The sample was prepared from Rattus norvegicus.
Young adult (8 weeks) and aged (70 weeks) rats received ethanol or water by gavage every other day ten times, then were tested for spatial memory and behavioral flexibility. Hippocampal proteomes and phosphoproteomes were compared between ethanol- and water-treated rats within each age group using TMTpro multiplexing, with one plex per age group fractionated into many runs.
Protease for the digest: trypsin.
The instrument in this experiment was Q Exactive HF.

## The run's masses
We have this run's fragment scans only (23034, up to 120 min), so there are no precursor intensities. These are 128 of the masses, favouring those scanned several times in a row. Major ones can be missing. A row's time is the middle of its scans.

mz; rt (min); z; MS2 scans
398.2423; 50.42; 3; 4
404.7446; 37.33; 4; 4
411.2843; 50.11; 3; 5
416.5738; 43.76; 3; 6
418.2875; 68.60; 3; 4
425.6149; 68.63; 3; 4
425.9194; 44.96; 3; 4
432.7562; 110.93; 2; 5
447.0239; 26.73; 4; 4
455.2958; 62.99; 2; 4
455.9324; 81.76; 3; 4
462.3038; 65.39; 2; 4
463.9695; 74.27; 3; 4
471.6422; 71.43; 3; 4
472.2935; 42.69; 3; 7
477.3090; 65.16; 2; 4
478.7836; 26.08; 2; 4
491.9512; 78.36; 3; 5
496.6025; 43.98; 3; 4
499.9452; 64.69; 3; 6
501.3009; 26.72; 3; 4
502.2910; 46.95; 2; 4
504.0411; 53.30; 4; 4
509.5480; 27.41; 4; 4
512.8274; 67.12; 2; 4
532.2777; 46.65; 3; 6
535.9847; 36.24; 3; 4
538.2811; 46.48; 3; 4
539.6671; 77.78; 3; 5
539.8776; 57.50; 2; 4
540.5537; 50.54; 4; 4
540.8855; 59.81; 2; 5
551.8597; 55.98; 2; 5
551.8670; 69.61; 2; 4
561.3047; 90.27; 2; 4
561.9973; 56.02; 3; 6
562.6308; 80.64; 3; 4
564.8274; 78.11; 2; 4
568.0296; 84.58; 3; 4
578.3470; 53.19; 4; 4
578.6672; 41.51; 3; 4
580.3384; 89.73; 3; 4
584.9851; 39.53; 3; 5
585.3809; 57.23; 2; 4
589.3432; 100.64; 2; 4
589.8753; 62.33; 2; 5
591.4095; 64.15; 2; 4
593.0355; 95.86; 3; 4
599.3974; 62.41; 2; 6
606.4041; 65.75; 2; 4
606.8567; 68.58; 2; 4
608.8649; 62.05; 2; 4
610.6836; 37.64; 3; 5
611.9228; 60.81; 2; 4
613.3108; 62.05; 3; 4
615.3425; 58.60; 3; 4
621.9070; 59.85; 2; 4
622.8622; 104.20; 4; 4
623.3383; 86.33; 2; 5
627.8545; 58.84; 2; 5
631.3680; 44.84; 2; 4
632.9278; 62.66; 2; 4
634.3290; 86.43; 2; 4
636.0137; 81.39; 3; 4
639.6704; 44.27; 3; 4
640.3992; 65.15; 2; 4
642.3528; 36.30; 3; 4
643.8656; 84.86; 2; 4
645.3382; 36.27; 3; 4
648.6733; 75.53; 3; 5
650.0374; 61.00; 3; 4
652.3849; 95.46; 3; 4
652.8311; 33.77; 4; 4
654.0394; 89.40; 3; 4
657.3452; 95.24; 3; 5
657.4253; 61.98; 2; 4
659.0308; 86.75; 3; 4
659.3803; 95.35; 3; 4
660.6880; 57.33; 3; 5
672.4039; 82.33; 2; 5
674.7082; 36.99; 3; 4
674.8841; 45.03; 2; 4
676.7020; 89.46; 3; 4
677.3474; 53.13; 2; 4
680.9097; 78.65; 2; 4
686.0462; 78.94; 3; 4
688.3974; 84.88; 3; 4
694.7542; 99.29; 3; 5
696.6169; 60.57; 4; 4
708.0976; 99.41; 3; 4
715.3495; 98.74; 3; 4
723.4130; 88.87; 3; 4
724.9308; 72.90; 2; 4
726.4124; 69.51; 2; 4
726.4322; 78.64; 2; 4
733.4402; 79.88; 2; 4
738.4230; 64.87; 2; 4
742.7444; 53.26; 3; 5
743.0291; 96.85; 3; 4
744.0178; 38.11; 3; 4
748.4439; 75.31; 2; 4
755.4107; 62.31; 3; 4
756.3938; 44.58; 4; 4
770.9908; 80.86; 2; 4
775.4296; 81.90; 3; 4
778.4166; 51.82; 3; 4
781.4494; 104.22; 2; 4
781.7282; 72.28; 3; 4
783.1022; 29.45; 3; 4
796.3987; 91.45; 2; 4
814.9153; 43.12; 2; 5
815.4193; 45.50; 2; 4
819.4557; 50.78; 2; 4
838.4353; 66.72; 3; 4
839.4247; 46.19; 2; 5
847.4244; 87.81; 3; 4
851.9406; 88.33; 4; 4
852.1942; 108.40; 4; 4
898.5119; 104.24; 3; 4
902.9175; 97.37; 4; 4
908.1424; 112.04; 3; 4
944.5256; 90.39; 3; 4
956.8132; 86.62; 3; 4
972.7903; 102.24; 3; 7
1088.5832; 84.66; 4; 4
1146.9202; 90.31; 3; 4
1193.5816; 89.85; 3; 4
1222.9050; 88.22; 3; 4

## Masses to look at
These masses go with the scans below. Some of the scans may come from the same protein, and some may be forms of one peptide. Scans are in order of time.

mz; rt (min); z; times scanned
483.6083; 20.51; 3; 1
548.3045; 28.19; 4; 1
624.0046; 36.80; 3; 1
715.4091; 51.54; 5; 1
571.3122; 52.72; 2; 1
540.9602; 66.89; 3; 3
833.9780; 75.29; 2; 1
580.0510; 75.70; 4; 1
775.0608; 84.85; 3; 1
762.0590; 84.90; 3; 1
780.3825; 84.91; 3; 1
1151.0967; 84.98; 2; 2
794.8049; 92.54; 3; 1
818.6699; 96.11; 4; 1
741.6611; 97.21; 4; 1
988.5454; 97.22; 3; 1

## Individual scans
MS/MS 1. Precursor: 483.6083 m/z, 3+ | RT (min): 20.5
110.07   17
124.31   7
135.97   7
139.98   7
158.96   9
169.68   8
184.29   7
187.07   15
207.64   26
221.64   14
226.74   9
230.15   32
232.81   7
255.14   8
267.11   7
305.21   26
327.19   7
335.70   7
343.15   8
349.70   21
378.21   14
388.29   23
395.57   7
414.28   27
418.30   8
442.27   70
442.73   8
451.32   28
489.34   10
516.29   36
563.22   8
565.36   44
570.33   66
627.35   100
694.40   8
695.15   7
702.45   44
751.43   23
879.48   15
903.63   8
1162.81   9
Assignments:
627.35	b3
442.27	b1
570.33	b2
565.36	y2
451.32	y1
414.28	a1
305.21	intact tag
751.43	y4
349.70	b4(2+)
110.07	imm. H
187.07	GE internal
879.48	y6
378.21	b5(2+)
221.64	b1(2+)
442.73	b6(2+)
694.40	y3
What it could be:
1) [TMTpro]-HQGAGENK[TMTpro]	99%
From: Similar to solute carrier family 35, member F1 (Predicted) (Slc35f1, A6K487)

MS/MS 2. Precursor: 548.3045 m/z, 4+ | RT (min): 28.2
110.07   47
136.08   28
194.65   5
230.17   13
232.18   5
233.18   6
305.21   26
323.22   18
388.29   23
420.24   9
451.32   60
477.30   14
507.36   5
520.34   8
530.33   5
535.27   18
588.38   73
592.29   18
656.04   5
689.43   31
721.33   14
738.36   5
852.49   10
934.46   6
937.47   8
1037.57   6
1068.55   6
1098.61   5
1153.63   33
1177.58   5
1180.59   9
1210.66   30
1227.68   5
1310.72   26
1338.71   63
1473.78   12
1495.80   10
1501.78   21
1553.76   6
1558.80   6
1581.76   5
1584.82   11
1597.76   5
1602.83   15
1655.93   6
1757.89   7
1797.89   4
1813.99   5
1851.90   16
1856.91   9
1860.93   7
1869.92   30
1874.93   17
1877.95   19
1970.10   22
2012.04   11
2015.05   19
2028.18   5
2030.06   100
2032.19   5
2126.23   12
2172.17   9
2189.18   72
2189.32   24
Assignments:
588.38	y2
1338.71	b7
451.32	y1
110.07	imm. H
1153.63	b5
689.43	y3
1210.66	b6
136.08	imm. Y
305.21	intact tag
1310.72	a7
1501.78	b8
535.27	b2
592.29	b3
1602.83	b9
721.33	b4
1473.78	a8
1584.82	b9-H2O
852.49	y4
420.24	b1
1037.57	y6
1655.93	y9
What it could be:
1) [TMTpro]-DDGEK[TMTpro]GQYTHK[TMTpro]	99%
From: Phosphatidylinositol transfer protein alpha isoform (Pitpna, P16446)

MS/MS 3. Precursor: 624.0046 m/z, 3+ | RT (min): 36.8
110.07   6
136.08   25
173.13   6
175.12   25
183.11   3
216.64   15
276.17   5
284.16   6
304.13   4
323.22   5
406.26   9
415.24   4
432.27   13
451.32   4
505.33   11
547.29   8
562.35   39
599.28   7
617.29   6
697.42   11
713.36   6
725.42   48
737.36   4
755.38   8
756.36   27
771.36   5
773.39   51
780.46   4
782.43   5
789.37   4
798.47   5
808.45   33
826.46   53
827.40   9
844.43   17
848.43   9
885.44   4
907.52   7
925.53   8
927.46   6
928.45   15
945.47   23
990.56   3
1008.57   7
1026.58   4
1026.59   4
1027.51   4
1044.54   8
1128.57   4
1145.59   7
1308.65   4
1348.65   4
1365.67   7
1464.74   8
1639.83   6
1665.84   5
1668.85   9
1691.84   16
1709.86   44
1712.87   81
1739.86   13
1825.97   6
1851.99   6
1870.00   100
Assignments:
1870.00	precursor
826.46	b5
773.39	y6
725.42	b4
562.35	b3
808.45	b5-H2O
756.36	y6-NH3
136.08	imm. Y
175.12	y1
945.47	y8
844.43	y7
216.64	y3(2+)
928.45	y8-NH3
432.27	y3
505.33	b2
697.42	a4
827.40	y7-NH3
406.26	b1
547.29	y4
1044.54	y9
925.53	b6
755.38	y6-H2O
1464.74	y13
599.28	PEDTR internal
907.52	b6-H2O
1365.67	y12
1145.59	y10
1008.57	b7-H2O
927.46	y8-H2O
798.47	a5
415.24	y3-NH3
1348.65	y12-NH3
1128.57	y10-NH3
1026.58	b7
1308.65	y11
1027.51	y9-NH3
What it could be:
1) [TMTpro]-TVGYTVTAPEDTRR	99%
From: Phosphomannomutase (Pmm2, B5DF46)

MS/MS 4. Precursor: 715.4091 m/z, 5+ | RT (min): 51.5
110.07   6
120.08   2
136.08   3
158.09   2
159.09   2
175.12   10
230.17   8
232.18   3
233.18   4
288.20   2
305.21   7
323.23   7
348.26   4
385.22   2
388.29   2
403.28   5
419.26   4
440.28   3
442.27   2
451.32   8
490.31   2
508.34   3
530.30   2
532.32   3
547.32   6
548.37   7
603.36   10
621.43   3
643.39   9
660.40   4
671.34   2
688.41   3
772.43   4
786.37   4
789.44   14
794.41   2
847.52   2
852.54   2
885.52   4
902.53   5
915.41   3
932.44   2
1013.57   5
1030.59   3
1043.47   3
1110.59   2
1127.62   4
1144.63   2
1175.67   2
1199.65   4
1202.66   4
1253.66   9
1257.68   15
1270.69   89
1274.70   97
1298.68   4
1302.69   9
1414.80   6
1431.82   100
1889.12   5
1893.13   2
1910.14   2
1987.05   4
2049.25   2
Assignments: no ion series assigned
What it could be: unassigned

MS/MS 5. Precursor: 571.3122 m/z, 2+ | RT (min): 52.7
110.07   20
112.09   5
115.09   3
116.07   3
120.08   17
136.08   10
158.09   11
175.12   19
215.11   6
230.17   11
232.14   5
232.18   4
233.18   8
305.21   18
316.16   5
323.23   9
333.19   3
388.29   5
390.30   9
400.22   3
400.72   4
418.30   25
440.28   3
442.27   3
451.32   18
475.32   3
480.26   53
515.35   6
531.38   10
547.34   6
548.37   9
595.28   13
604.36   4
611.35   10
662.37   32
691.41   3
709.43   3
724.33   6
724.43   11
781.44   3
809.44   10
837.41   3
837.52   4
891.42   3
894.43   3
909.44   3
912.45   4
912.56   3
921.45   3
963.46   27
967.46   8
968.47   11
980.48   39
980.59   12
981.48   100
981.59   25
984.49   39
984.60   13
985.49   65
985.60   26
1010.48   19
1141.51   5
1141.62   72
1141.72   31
Assignments:
1141.62	precursor
480.26	y4
662.37	b3
418.30	b1
175.12	y1
305.21	intact tag
120.08	imm. F
595.28	y5
158.09	y1-NH3
809.44	b4
390.30	a1
724.33	y6
547.34	b2
215.11	y2-NH3
112.09	imm. R-NH3
232.14	y2
316.16	y3-NH3
333.19	y3
781.44	a4
What it could be:
1) [TMTpro]-LEDFTGR	99%
From: Guanylate cyclase soluble subunit alpha-1 (Gucy1a1, P19686)

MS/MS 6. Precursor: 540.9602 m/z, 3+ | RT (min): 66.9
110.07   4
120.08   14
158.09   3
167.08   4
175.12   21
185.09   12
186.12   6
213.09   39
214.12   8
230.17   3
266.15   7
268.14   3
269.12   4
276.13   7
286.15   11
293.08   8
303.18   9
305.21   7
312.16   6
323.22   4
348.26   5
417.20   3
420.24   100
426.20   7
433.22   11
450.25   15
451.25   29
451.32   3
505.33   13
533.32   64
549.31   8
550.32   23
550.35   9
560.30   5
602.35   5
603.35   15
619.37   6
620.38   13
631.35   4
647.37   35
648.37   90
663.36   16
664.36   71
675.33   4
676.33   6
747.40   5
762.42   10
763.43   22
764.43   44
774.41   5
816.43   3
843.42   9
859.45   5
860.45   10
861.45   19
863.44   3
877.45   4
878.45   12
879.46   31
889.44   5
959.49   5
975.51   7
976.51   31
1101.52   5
Assignments:
420.24	b1
533.32	b2
647.37	b3
175.12	y1
663.36	y5
450.25	y3
120.08	imm. F
505.33	a2
286.15	y2-NH3
433.22	y3-NH3
762.42	y6
303.18	y2
549.31	y4
426.20	NPDV internal
305.21	intact tag
619.37	a3
312.16	PDV internal
859.45	b5
877.45	y7
158.09	y1-NH3
What it could be:
1) [TMTpro]-DLNPDVNVFQR	99%
From: V-type proton ATPase 116 kDa subunit a 1 (Atp6v0a1, P25286)

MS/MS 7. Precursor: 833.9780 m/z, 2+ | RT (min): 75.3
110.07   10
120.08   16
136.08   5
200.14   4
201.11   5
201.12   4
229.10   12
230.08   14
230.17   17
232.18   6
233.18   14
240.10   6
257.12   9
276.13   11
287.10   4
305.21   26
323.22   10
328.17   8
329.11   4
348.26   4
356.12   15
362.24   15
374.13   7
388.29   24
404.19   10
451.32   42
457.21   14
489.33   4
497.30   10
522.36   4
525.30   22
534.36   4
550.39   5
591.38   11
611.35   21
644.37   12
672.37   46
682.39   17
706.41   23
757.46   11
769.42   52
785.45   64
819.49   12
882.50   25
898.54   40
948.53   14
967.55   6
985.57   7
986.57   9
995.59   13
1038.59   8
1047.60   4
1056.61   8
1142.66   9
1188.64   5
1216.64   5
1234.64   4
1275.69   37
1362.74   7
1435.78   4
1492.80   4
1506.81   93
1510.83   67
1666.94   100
Assignments:
785.45	b4
769.42	y4
672.37	b3
451.32	y1
898.54	b5
305.21	intact tag
882.50	y5
525.30	b2
611.35	y2
682.39	y3
120.08	imm. F
362.24	b1
995.59	y6
644.37	a3
757.46	a4
497.30	a2
1142.66	y7
1038.59	b7-H2O
1056.61	b7
985.57	b6
967.55	b6-H2O
1216.64	b8
1188.64	a8
136.08	imm. Y
201.12	IS internal
What it could be:
1) [TMTpro]-GYFLISAC[Carbamidomethyl]K[TMTpro]	99%
From: Serine-threonine kinase receptor-associated protein (Strap, Q5XIG8)

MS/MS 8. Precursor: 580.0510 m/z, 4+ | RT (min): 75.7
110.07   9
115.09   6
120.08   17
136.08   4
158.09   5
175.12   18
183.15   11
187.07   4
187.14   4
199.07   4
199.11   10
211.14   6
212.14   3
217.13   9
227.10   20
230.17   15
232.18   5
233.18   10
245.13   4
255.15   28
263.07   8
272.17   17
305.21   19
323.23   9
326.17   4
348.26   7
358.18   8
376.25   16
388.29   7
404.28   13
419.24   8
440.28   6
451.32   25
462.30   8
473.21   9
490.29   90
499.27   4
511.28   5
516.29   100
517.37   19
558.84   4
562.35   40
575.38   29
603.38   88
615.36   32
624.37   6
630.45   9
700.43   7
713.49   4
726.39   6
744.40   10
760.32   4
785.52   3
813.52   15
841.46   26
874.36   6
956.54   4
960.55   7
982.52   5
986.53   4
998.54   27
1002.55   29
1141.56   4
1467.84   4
Assignments:
516.29	y4
490.29	b2
603.38	b3
615.36	y5
575.38	a3
255.15	y2-NH3
841.46	y7
227.10	PE internal
305.21	intact tag
175.12	y1
120.08	imm. F
272.17	y2
376.25	b1
813.52	b5
183.15	IP-CO internal
199.11	PE-CO internal
744.40	y6
217.13	PF-CO internal
473.21	PIM[Oxidation]D internal
263.07	M[Oxidation]D internal
358.18	PIM[Oxidation] internal
462.30	a2
419.24	y3
700.43	b4
348.26	a1
960.55	b6
726.39	y6-H2O
211.14	IP internal
158.09	y1-NH3
245.13	PF internal
499.27	y4-NH3
1141.56	y10
187.07	GE internal
326.17	PEV internal
785.52	a5
What it could be:
1) [TMTpro]-ANIPIM[Oxidation]DTGENPEVPFPR	99%
From: V-type proton ATPase 116 kDa subunit a 1 (Atp6v0a1, P25286)

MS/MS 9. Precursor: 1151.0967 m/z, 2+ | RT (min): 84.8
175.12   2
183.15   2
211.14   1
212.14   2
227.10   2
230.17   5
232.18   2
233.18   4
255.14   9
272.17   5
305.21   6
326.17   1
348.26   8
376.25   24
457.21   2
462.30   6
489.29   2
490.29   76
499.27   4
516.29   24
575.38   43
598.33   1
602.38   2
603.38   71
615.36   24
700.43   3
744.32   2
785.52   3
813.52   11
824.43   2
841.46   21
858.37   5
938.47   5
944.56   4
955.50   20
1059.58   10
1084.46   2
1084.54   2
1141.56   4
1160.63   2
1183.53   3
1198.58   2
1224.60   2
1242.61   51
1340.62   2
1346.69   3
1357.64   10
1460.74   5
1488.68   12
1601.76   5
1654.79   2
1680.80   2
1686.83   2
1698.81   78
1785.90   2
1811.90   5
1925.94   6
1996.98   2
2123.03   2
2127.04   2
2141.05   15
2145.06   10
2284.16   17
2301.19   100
Relative to scan 8, the neutral mass is about 16.00 Da lighter. Recurring here: scan 8's b4, b5, y1, y2, y4, y5, y7 and y10. Shifted by that mass: that scan's b6 to 944.56.
Assignments:
2301.19	precursor
1698.81	y15
490.29	b2
603.38	b3
1242.61	y11
575.38	a3
516.29	y4
615.36	y5
376.25	b1
841.46	y7
955.50	y8
1488.68	y13
813.52	b5
1357.64	y12
1059.58	b7
255.14	y2-NH3
348.26	a1
305.21	intact tag
1925.94	y17
462.30	a2
1460.74	b11
938.47	y8-NH3
272.17	y2
1811.90	y16
1601.76	y14
499.27	y4-NH3
944.56	b6
1141.56	y10
1346.69	b10
700.43	b4
785.52	a5
1160.63	b8
1686.83	b13
183.15	IP-CO internal
457.21	PIMD internal
1340.62	y12-NH3
1680.80	y15-H2O
227.10	PE internal
175.12	y1
824.43	y7-NH3
1224.60	y11-H2O
1785.90	b14
1084.54	y9
211.14	IP internal
326.17	PEV internal
598.33	y5-NH3
What it could be:
1) [TMTpro]-ANIPIMDTGENPEVPFPR	99%
From: V-type proton ATPase 116 kDa subunit a 1 (Atp6v0a1, P25286)

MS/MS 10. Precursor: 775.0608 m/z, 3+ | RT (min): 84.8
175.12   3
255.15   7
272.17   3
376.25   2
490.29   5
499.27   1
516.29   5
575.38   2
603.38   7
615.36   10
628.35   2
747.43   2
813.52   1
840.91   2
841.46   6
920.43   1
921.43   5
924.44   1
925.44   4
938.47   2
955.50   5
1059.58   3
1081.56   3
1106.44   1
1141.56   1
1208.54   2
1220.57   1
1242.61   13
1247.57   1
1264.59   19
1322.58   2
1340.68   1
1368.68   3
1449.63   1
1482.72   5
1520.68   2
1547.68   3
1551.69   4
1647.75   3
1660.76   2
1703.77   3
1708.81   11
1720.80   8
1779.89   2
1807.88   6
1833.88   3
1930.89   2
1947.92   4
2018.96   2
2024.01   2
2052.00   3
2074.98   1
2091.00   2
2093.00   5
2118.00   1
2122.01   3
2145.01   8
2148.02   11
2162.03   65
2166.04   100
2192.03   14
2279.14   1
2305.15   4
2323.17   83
Relative to scan 9, this peptide measures about 21.98 Da heavier. The peaks in common include that scan's y1, y2, y4, y5, y7, y8, y10 and y11. Moved by the same mass: that scan's b7 to 1081.56, b10 to 1368.68, b11 to 1482.72, b13 to 1708.81, b14 to 1807.88.
Assignments:
2323.17	precursor
1242.61	y11
1708.81	b13
615.36	y5
1720.80	y15
603.38	b3
255.15	y2-NH3
1807.88	b14
841.46	y7
516.29	y4
490.29	b2
955.50	y8
1482.72	b11
1947.92	y17
1703.77	y15-NH3
272.17	y2
1081.56	b7
1833.88	y16
1368.68	b10
175.12	y1
2052.00	b16
575.38	a3
1779.89	a14
1930.89	y17-NH3
938.47	y8-NH3
376.25	b1
2024.01	a16
1141.56	y10
813.52	b5
499.27	y4-NH3
1340.68	a10
What it could be:
1) [TMTpro]-ANIPIMDTGENPEVPFPR + a sodium ion in place of a proton (+21.982 Da) (site open)	90%
From: V-type proton ATPase 116 kDa subunit a 1 (Atp6v0a1, P25286)

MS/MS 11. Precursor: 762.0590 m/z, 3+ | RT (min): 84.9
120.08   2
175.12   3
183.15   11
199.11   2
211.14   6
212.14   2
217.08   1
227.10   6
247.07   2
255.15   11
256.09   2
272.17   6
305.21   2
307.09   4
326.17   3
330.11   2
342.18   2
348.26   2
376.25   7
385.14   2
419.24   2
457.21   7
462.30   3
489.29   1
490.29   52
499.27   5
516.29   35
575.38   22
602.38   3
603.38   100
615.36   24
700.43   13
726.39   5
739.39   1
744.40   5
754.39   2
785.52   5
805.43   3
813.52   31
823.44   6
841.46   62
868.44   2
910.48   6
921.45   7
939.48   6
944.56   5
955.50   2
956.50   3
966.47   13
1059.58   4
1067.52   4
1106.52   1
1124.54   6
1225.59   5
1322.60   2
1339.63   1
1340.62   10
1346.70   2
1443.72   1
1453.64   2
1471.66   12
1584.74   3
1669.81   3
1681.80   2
Against scan 9, the neutral mass is about 17.02 Da lighter. The peaks in common include that scan's b6, b7, b10, y1, y2, y4, y5 and y7. Shifted by that mass: that scan's b11 to 1443.72, b13 to 1669.81, y9 to 1067.52, y10 to 1124.54, y11 to 1225.59.
Assignments:
603.38	b3
841.46	y7
490.29	b2
516.29	y4
813.52	b5
615.36	y5
575.38	a3
700.43	b4
1471.66	y13
255.15	y2-NH3
183.15	IP-CO internal
1340.62	y12
376.25	b1
921.45	y8-NH3
457.21	PIMD internal
211.14	IP internal
823.44	y7-H2O
227.10	PE internal
272.17	y2
1124.54	y10
785.52	a5
726.39	y6-H2O
944.56	b6
744.40	y6
1225.59	y11
499.27	y4-NH3
1067.52	y9
1059.58	b7
326.17	PEV internal
1584.74	y14
462.30	a2
175.12	y1
1669.81	b13
120.08	imm. F
1322.60	y12-H2O
1681.80	y15
1346.70	b10
305.21	intact tag
385.14	TGEN[Ammonia-loss] internal
199.11	PE-CO internal
1453.64	y13-H2O
247.07	MD internal
342.18	PIM internal
348.26	a1
419.24	y3
1443.72	b11
1106.52	y10-H2O
217.08	DT internal
What it could be:
1) [TMTpro]-ANIPIMDTGEN[Ammonia-loss]PEVPFPR	75%
From: V-type proton ATPase 116 kDa subunit a 1 (Atp6v0a1, P25286), if the peptide is right

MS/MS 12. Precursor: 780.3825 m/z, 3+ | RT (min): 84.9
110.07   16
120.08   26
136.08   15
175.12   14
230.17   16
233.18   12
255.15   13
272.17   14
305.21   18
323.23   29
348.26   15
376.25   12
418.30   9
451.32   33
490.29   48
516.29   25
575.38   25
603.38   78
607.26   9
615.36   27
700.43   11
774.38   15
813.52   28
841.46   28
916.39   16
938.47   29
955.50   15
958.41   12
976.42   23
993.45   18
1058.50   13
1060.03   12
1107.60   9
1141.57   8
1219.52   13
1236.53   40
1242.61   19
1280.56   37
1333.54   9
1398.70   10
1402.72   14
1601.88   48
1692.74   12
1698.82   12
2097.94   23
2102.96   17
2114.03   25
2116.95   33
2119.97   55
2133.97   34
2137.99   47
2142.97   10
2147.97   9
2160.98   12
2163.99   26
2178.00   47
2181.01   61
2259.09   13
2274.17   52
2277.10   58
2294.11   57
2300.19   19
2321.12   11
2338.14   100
Compared with scan 9, this peptide measures about 37.95 Da heavier. Recurring here: that scan's b4, b5, y1, y2, y4, y5, y7 and y8. Shifted by that mass: that scan's y11 to 1280.56.
Assignments:
603.38	b3
490.29	b2
1280.56	y11
938.47	y8-NH3
841.46	y7
813.52	b5
615.36	y5
120.08	imm. F
516.29	y4
575.38	a3
305.21	intact tag
348.26	a1
774.38	precursor-H2O(3+)
955.50	y8
272.17	y2
175.12	y1
255.15	y2-NH3
376.25	b1
700.43	b4
What it could be:
1) [TMTpro]-ANIPIMDTGENPEVPFPR and a calcium ion in place of two protons (+37.947 Da), position not fixed by the fragments	90%
From: V-type proton ATPase 116 kDa subunit a 1 (Atp6v0a1, P25286)

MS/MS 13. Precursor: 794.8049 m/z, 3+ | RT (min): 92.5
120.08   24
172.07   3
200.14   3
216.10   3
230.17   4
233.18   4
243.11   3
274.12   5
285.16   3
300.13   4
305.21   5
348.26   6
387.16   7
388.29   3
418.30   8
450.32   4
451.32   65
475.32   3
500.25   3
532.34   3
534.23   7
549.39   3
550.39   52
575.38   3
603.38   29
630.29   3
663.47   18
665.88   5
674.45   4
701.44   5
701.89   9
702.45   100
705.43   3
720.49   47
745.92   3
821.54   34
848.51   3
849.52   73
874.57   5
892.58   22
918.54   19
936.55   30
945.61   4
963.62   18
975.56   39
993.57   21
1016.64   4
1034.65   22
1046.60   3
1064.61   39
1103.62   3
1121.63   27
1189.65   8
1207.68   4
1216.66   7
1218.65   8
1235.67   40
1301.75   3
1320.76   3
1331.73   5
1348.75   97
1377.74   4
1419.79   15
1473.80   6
Assignments:
702.45	b5
1348.75	b12
849.52	b6
451.32	y1
550.39	y2
720.49	y4
1235.67	b11
975.56	b8-H2O
1064.61	b9
821.54	y5
936.55	b7
603.38	b4
1121.63	b10
120.08	imm. F
892.58	y6
1034.65	y8
993.57	b8
918.54	b7-H2O
963.62	y7
663.47	y3
1419.79	b13
1218.65	b11-NH3
418.30	b1
1473.80	b14-NH3
1331.73	b12-NH3
305.21	intact tag
874.57	y6-H2O
674.45	a5
300.13	GAGN internal
1016.64	y8-H2O
945.61	y7-H2O
1207.68	a11
532.34	b3
243.11	AGN internal
475.32	b2
1046.60	b9-H2O
172.07	GN internal
285.16	GNI internal
1103.62	b10-H2O
216.10	SGA internal
1320.76	a12
575.38	a4
What it could be:
1) [TMTpro]-LGGAVFSGAGNIAAATGLVK[TMTpro]	99%
From: Beta-synuclein (Sncb, Q63754)

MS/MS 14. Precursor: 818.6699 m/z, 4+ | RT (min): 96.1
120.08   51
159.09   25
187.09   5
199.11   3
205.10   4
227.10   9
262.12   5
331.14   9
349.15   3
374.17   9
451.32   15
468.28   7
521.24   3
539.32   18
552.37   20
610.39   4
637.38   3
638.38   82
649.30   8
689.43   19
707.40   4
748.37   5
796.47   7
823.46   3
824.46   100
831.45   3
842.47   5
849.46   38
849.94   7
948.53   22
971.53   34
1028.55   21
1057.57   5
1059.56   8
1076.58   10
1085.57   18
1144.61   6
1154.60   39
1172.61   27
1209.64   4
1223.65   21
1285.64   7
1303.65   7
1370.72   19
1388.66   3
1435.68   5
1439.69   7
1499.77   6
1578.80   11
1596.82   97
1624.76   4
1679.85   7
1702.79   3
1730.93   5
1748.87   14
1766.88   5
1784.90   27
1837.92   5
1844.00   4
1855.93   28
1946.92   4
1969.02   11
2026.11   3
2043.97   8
Assignments:
824.46	b4
1596.82	y10
638.38	b3
120.08	imm. F
1154.60	b8-H2O
849.46	y4
971.53	b5
1855.93	y13
1172.61	b8
1784.90	y12
159.09	imm. W
948.53	y5
1028.55	b6
1223.65	y7
552.37	y2
689.43	y3
1370.72	y8
539.32	b2
1085.57	b7
451.32	y1
1969.02	y14
1578.80	y10-H2O
1076.58	y6
227.10	PE internal
374.17	PEF internal
649.30	PEFFQ internal
1059.56	y6-NH3
1285.64	b9-H2O
468.28	b1
796.47	a4
1303.65	b9
1679.85	y11-H2O
1144.61	a8
1499.77	y9
1837.92	y13-H2O
262.12	FGG internal
1057.57	a7
748.37	PEFFQV internal
1766.88	y12-H2O
610.39	a3
205.10	FG internal
199.11	TP internal
521.24	PEFF internal
831.45	y4-H2O
349.15	FGGS internal
What it could be:
1) [TMTpro]-YAVWFGGSMLASTPEFFQVC[Carbamidomethyl]HTK[TMTpro]	99%
From: Actin related protein 3B (Actr3b, A0ABK0LJX9)

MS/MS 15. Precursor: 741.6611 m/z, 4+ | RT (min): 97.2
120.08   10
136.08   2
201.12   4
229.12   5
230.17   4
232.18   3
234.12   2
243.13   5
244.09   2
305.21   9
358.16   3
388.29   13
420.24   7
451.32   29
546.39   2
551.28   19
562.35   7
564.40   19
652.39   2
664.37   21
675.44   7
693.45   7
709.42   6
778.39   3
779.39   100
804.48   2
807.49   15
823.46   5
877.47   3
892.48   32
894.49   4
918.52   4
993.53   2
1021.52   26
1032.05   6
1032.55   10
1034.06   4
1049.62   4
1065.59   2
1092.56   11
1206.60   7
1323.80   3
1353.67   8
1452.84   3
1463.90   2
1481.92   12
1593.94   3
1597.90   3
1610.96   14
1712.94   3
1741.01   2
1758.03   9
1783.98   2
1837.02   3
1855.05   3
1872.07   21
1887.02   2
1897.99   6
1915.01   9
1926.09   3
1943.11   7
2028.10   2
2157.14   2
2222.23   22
Assignments:
779.39	b4
892.48	b5
451.32	y1
1021.52	b6
1872.07	y10
664.37	b3
551.28	b2
564.40	y2
807.49	y4
1610.96	y8
1481.92	y7
1092.56	b7
120.08	imm. F
1758.03	y9
1915.01	b11
305.21	intact tag
1353.67	b9
420.24	b1
562.35	EK[TMTpro] internal
1943.11	y11
675.44	y3-H2O
693.45	y3
1206.60	b8
1897.99	b11-NH3
709.42	FEK[TMTpro] internal
229.12	ID internal
243.13	LE internal
823.46	NFEK[TMTpro] internal
1049.62	y6
201.12	ID-CO internal
918.52	y5-H2O
1593.94	y8-NH3
1855.05	y10-NH3
1926.09	y11-NH3
358.16	DLE internal
546.39	y2-H2O
244.09	EN internal
2028.10	b12
993.53	a6
1463.90	y7-H2O
2157.14	b13
1741.01	y9-NH3
1887.02	a11
804.48	EK[TMTpro]IE internal
What it could be:
1) [TMTpro]-DMIDLEANFEK[TMTpro]IENELK[TMTpro]	99%
From: V-type proton ATPase 116 kDa subunit a 1 (Atp6v0a1, P25286)

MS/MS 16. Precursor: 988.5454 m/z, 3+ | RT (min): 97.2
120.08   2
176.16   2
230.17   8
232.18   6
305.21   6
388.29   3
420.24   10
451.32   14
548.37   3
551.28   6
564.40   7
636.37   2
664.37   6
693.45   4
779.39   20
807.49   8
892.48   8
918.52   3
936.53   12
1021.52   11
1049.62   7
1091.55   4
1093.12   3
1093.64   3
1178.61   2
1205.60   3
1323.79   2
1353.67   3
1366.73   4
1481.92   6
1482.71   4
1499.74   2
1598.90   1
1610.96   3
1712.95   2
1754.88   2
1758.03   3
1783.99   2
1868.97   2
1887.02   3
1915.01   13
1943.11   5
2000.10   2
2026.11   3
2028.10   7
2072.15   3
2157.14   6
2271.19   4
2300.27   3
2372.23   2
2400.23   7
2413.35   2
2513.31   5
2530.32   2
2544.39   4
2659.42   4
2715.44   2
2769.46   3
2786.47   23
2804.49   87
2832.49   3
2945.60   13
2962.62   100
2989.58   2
Same neutral mass as scan 15, at another charge and at about the same time. The peaks in common include that scan's y2, y3, y4, y6, y7, y8, y9 and y11.
Assignments:
779.39	b4
451.32	y1
1915.01	b11
936.53	y5
1021.52	b6
420.24	b1
807.49	y4
892.48	b5
2028.10	b12
2400.23	b15
1049.62	y6
564.40	y2
664.37	b3
551.28	b2
305.21	intact tag
2157.14	b13
1481.92	y7
2513.31	b16
1943.11	y11
2271.19	b14
1482.71	b10
693.45	y3
2544.39	y16
1093.12	y13(2+)
1887.02	a11
2300.27	y14
1353.67	b9
1610.96	y8
918.52	y5-H2O
1758.03	y9
2072.15	y12
636.37	a3
2000.10	a12
2372.23	a15
120.08	imm. F
2413.35	y15
What it could be:
1) [TMTpro]-DMIDLEANFEK[TMTpro]IENELK[TMTpro]	99%
From: V-type proton ATPase 116 kDa subunit a 1 (Atp6v0a1, P25286)

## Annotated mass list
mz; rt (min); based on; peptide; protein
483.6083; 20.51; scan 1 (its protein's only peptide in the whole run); [TMTpro]-HQGAGENK[TMTpro]; Slc35f1 (rests on one peptide)
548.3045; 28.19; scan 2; [TMTpro]-DDGEK[TMTpro]GQYTHK[TMTpro]; Pitpna
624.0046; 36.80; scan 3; [TMTpro]-TVGYTVTAPEDTRR; Pmm2
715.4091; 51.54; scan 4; unlabelled; -
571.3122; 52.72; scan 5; [TMTpro]-LEDFTGR; Gucy1a1
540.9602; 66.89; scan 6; [TMTpro]-DLNPDVNVFQR; Atp6v0a1
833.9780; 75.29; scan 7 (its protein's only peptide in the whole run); [TMTpro]-GYFLISAC[Carbamidomethyl]K[TMTpro]; Strap (rests on one peptide)
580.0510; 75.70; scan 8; [TMTpro]-ANIPIM[Oxidation]DTGENPEVPFPR; Atp6v0a1
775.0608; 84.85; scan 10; [TMTpro]-ANIPIMDTGENPEVPFPR and a sodium ion in place of a proton (+21.982 Da), position not fixed by the fragments; Atp6v0a1
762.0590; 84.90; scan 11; [TMTpro]-ANIPIMDTGEN[Ammonia-loss]PEVPFPR (uncertain); Atp6v0a1, if the peptide is right
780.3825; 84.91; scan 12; [TMTpro]-ANIPIMDTGENPEVPFPR + a calcium ion in place of two protons (+37.947 Da) (site open); Atp6v0a1
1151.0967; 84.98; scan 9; [TMTpro]-ANIPIMDTGENPEVPFPR; Atp6v0a1
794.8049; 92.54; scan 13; [TMTpro]-LGGAVFSGAGNIAAATGLVK[TMTpro]; Sncb
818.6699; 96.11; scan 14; [TMTpro]-YAVWFGGSMLASTPEFFQVC[Carbamidomethyl]HTK[TMTpro]; Actr3b
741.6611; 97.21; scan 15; [TMTpro]-DMIDLEANFEK[TMTpro]IENELK[TMTpro]; Atp6v0a1
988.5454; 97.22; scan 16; [TMTpro]-DMIDLEANFEK[TMTpro]IENELK[TMTpro]; Atp6v0a1

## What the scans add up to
- Scans 6, 8, 9, 10, 12, 15 and 16: 3 peptides of V-type proton ATPase 116 kDa subunit a 1 (Atp6v0a1, P25286). These scans cover residues 39-49 and 75-109 of its 838 residues. Scan 11 may belong here too.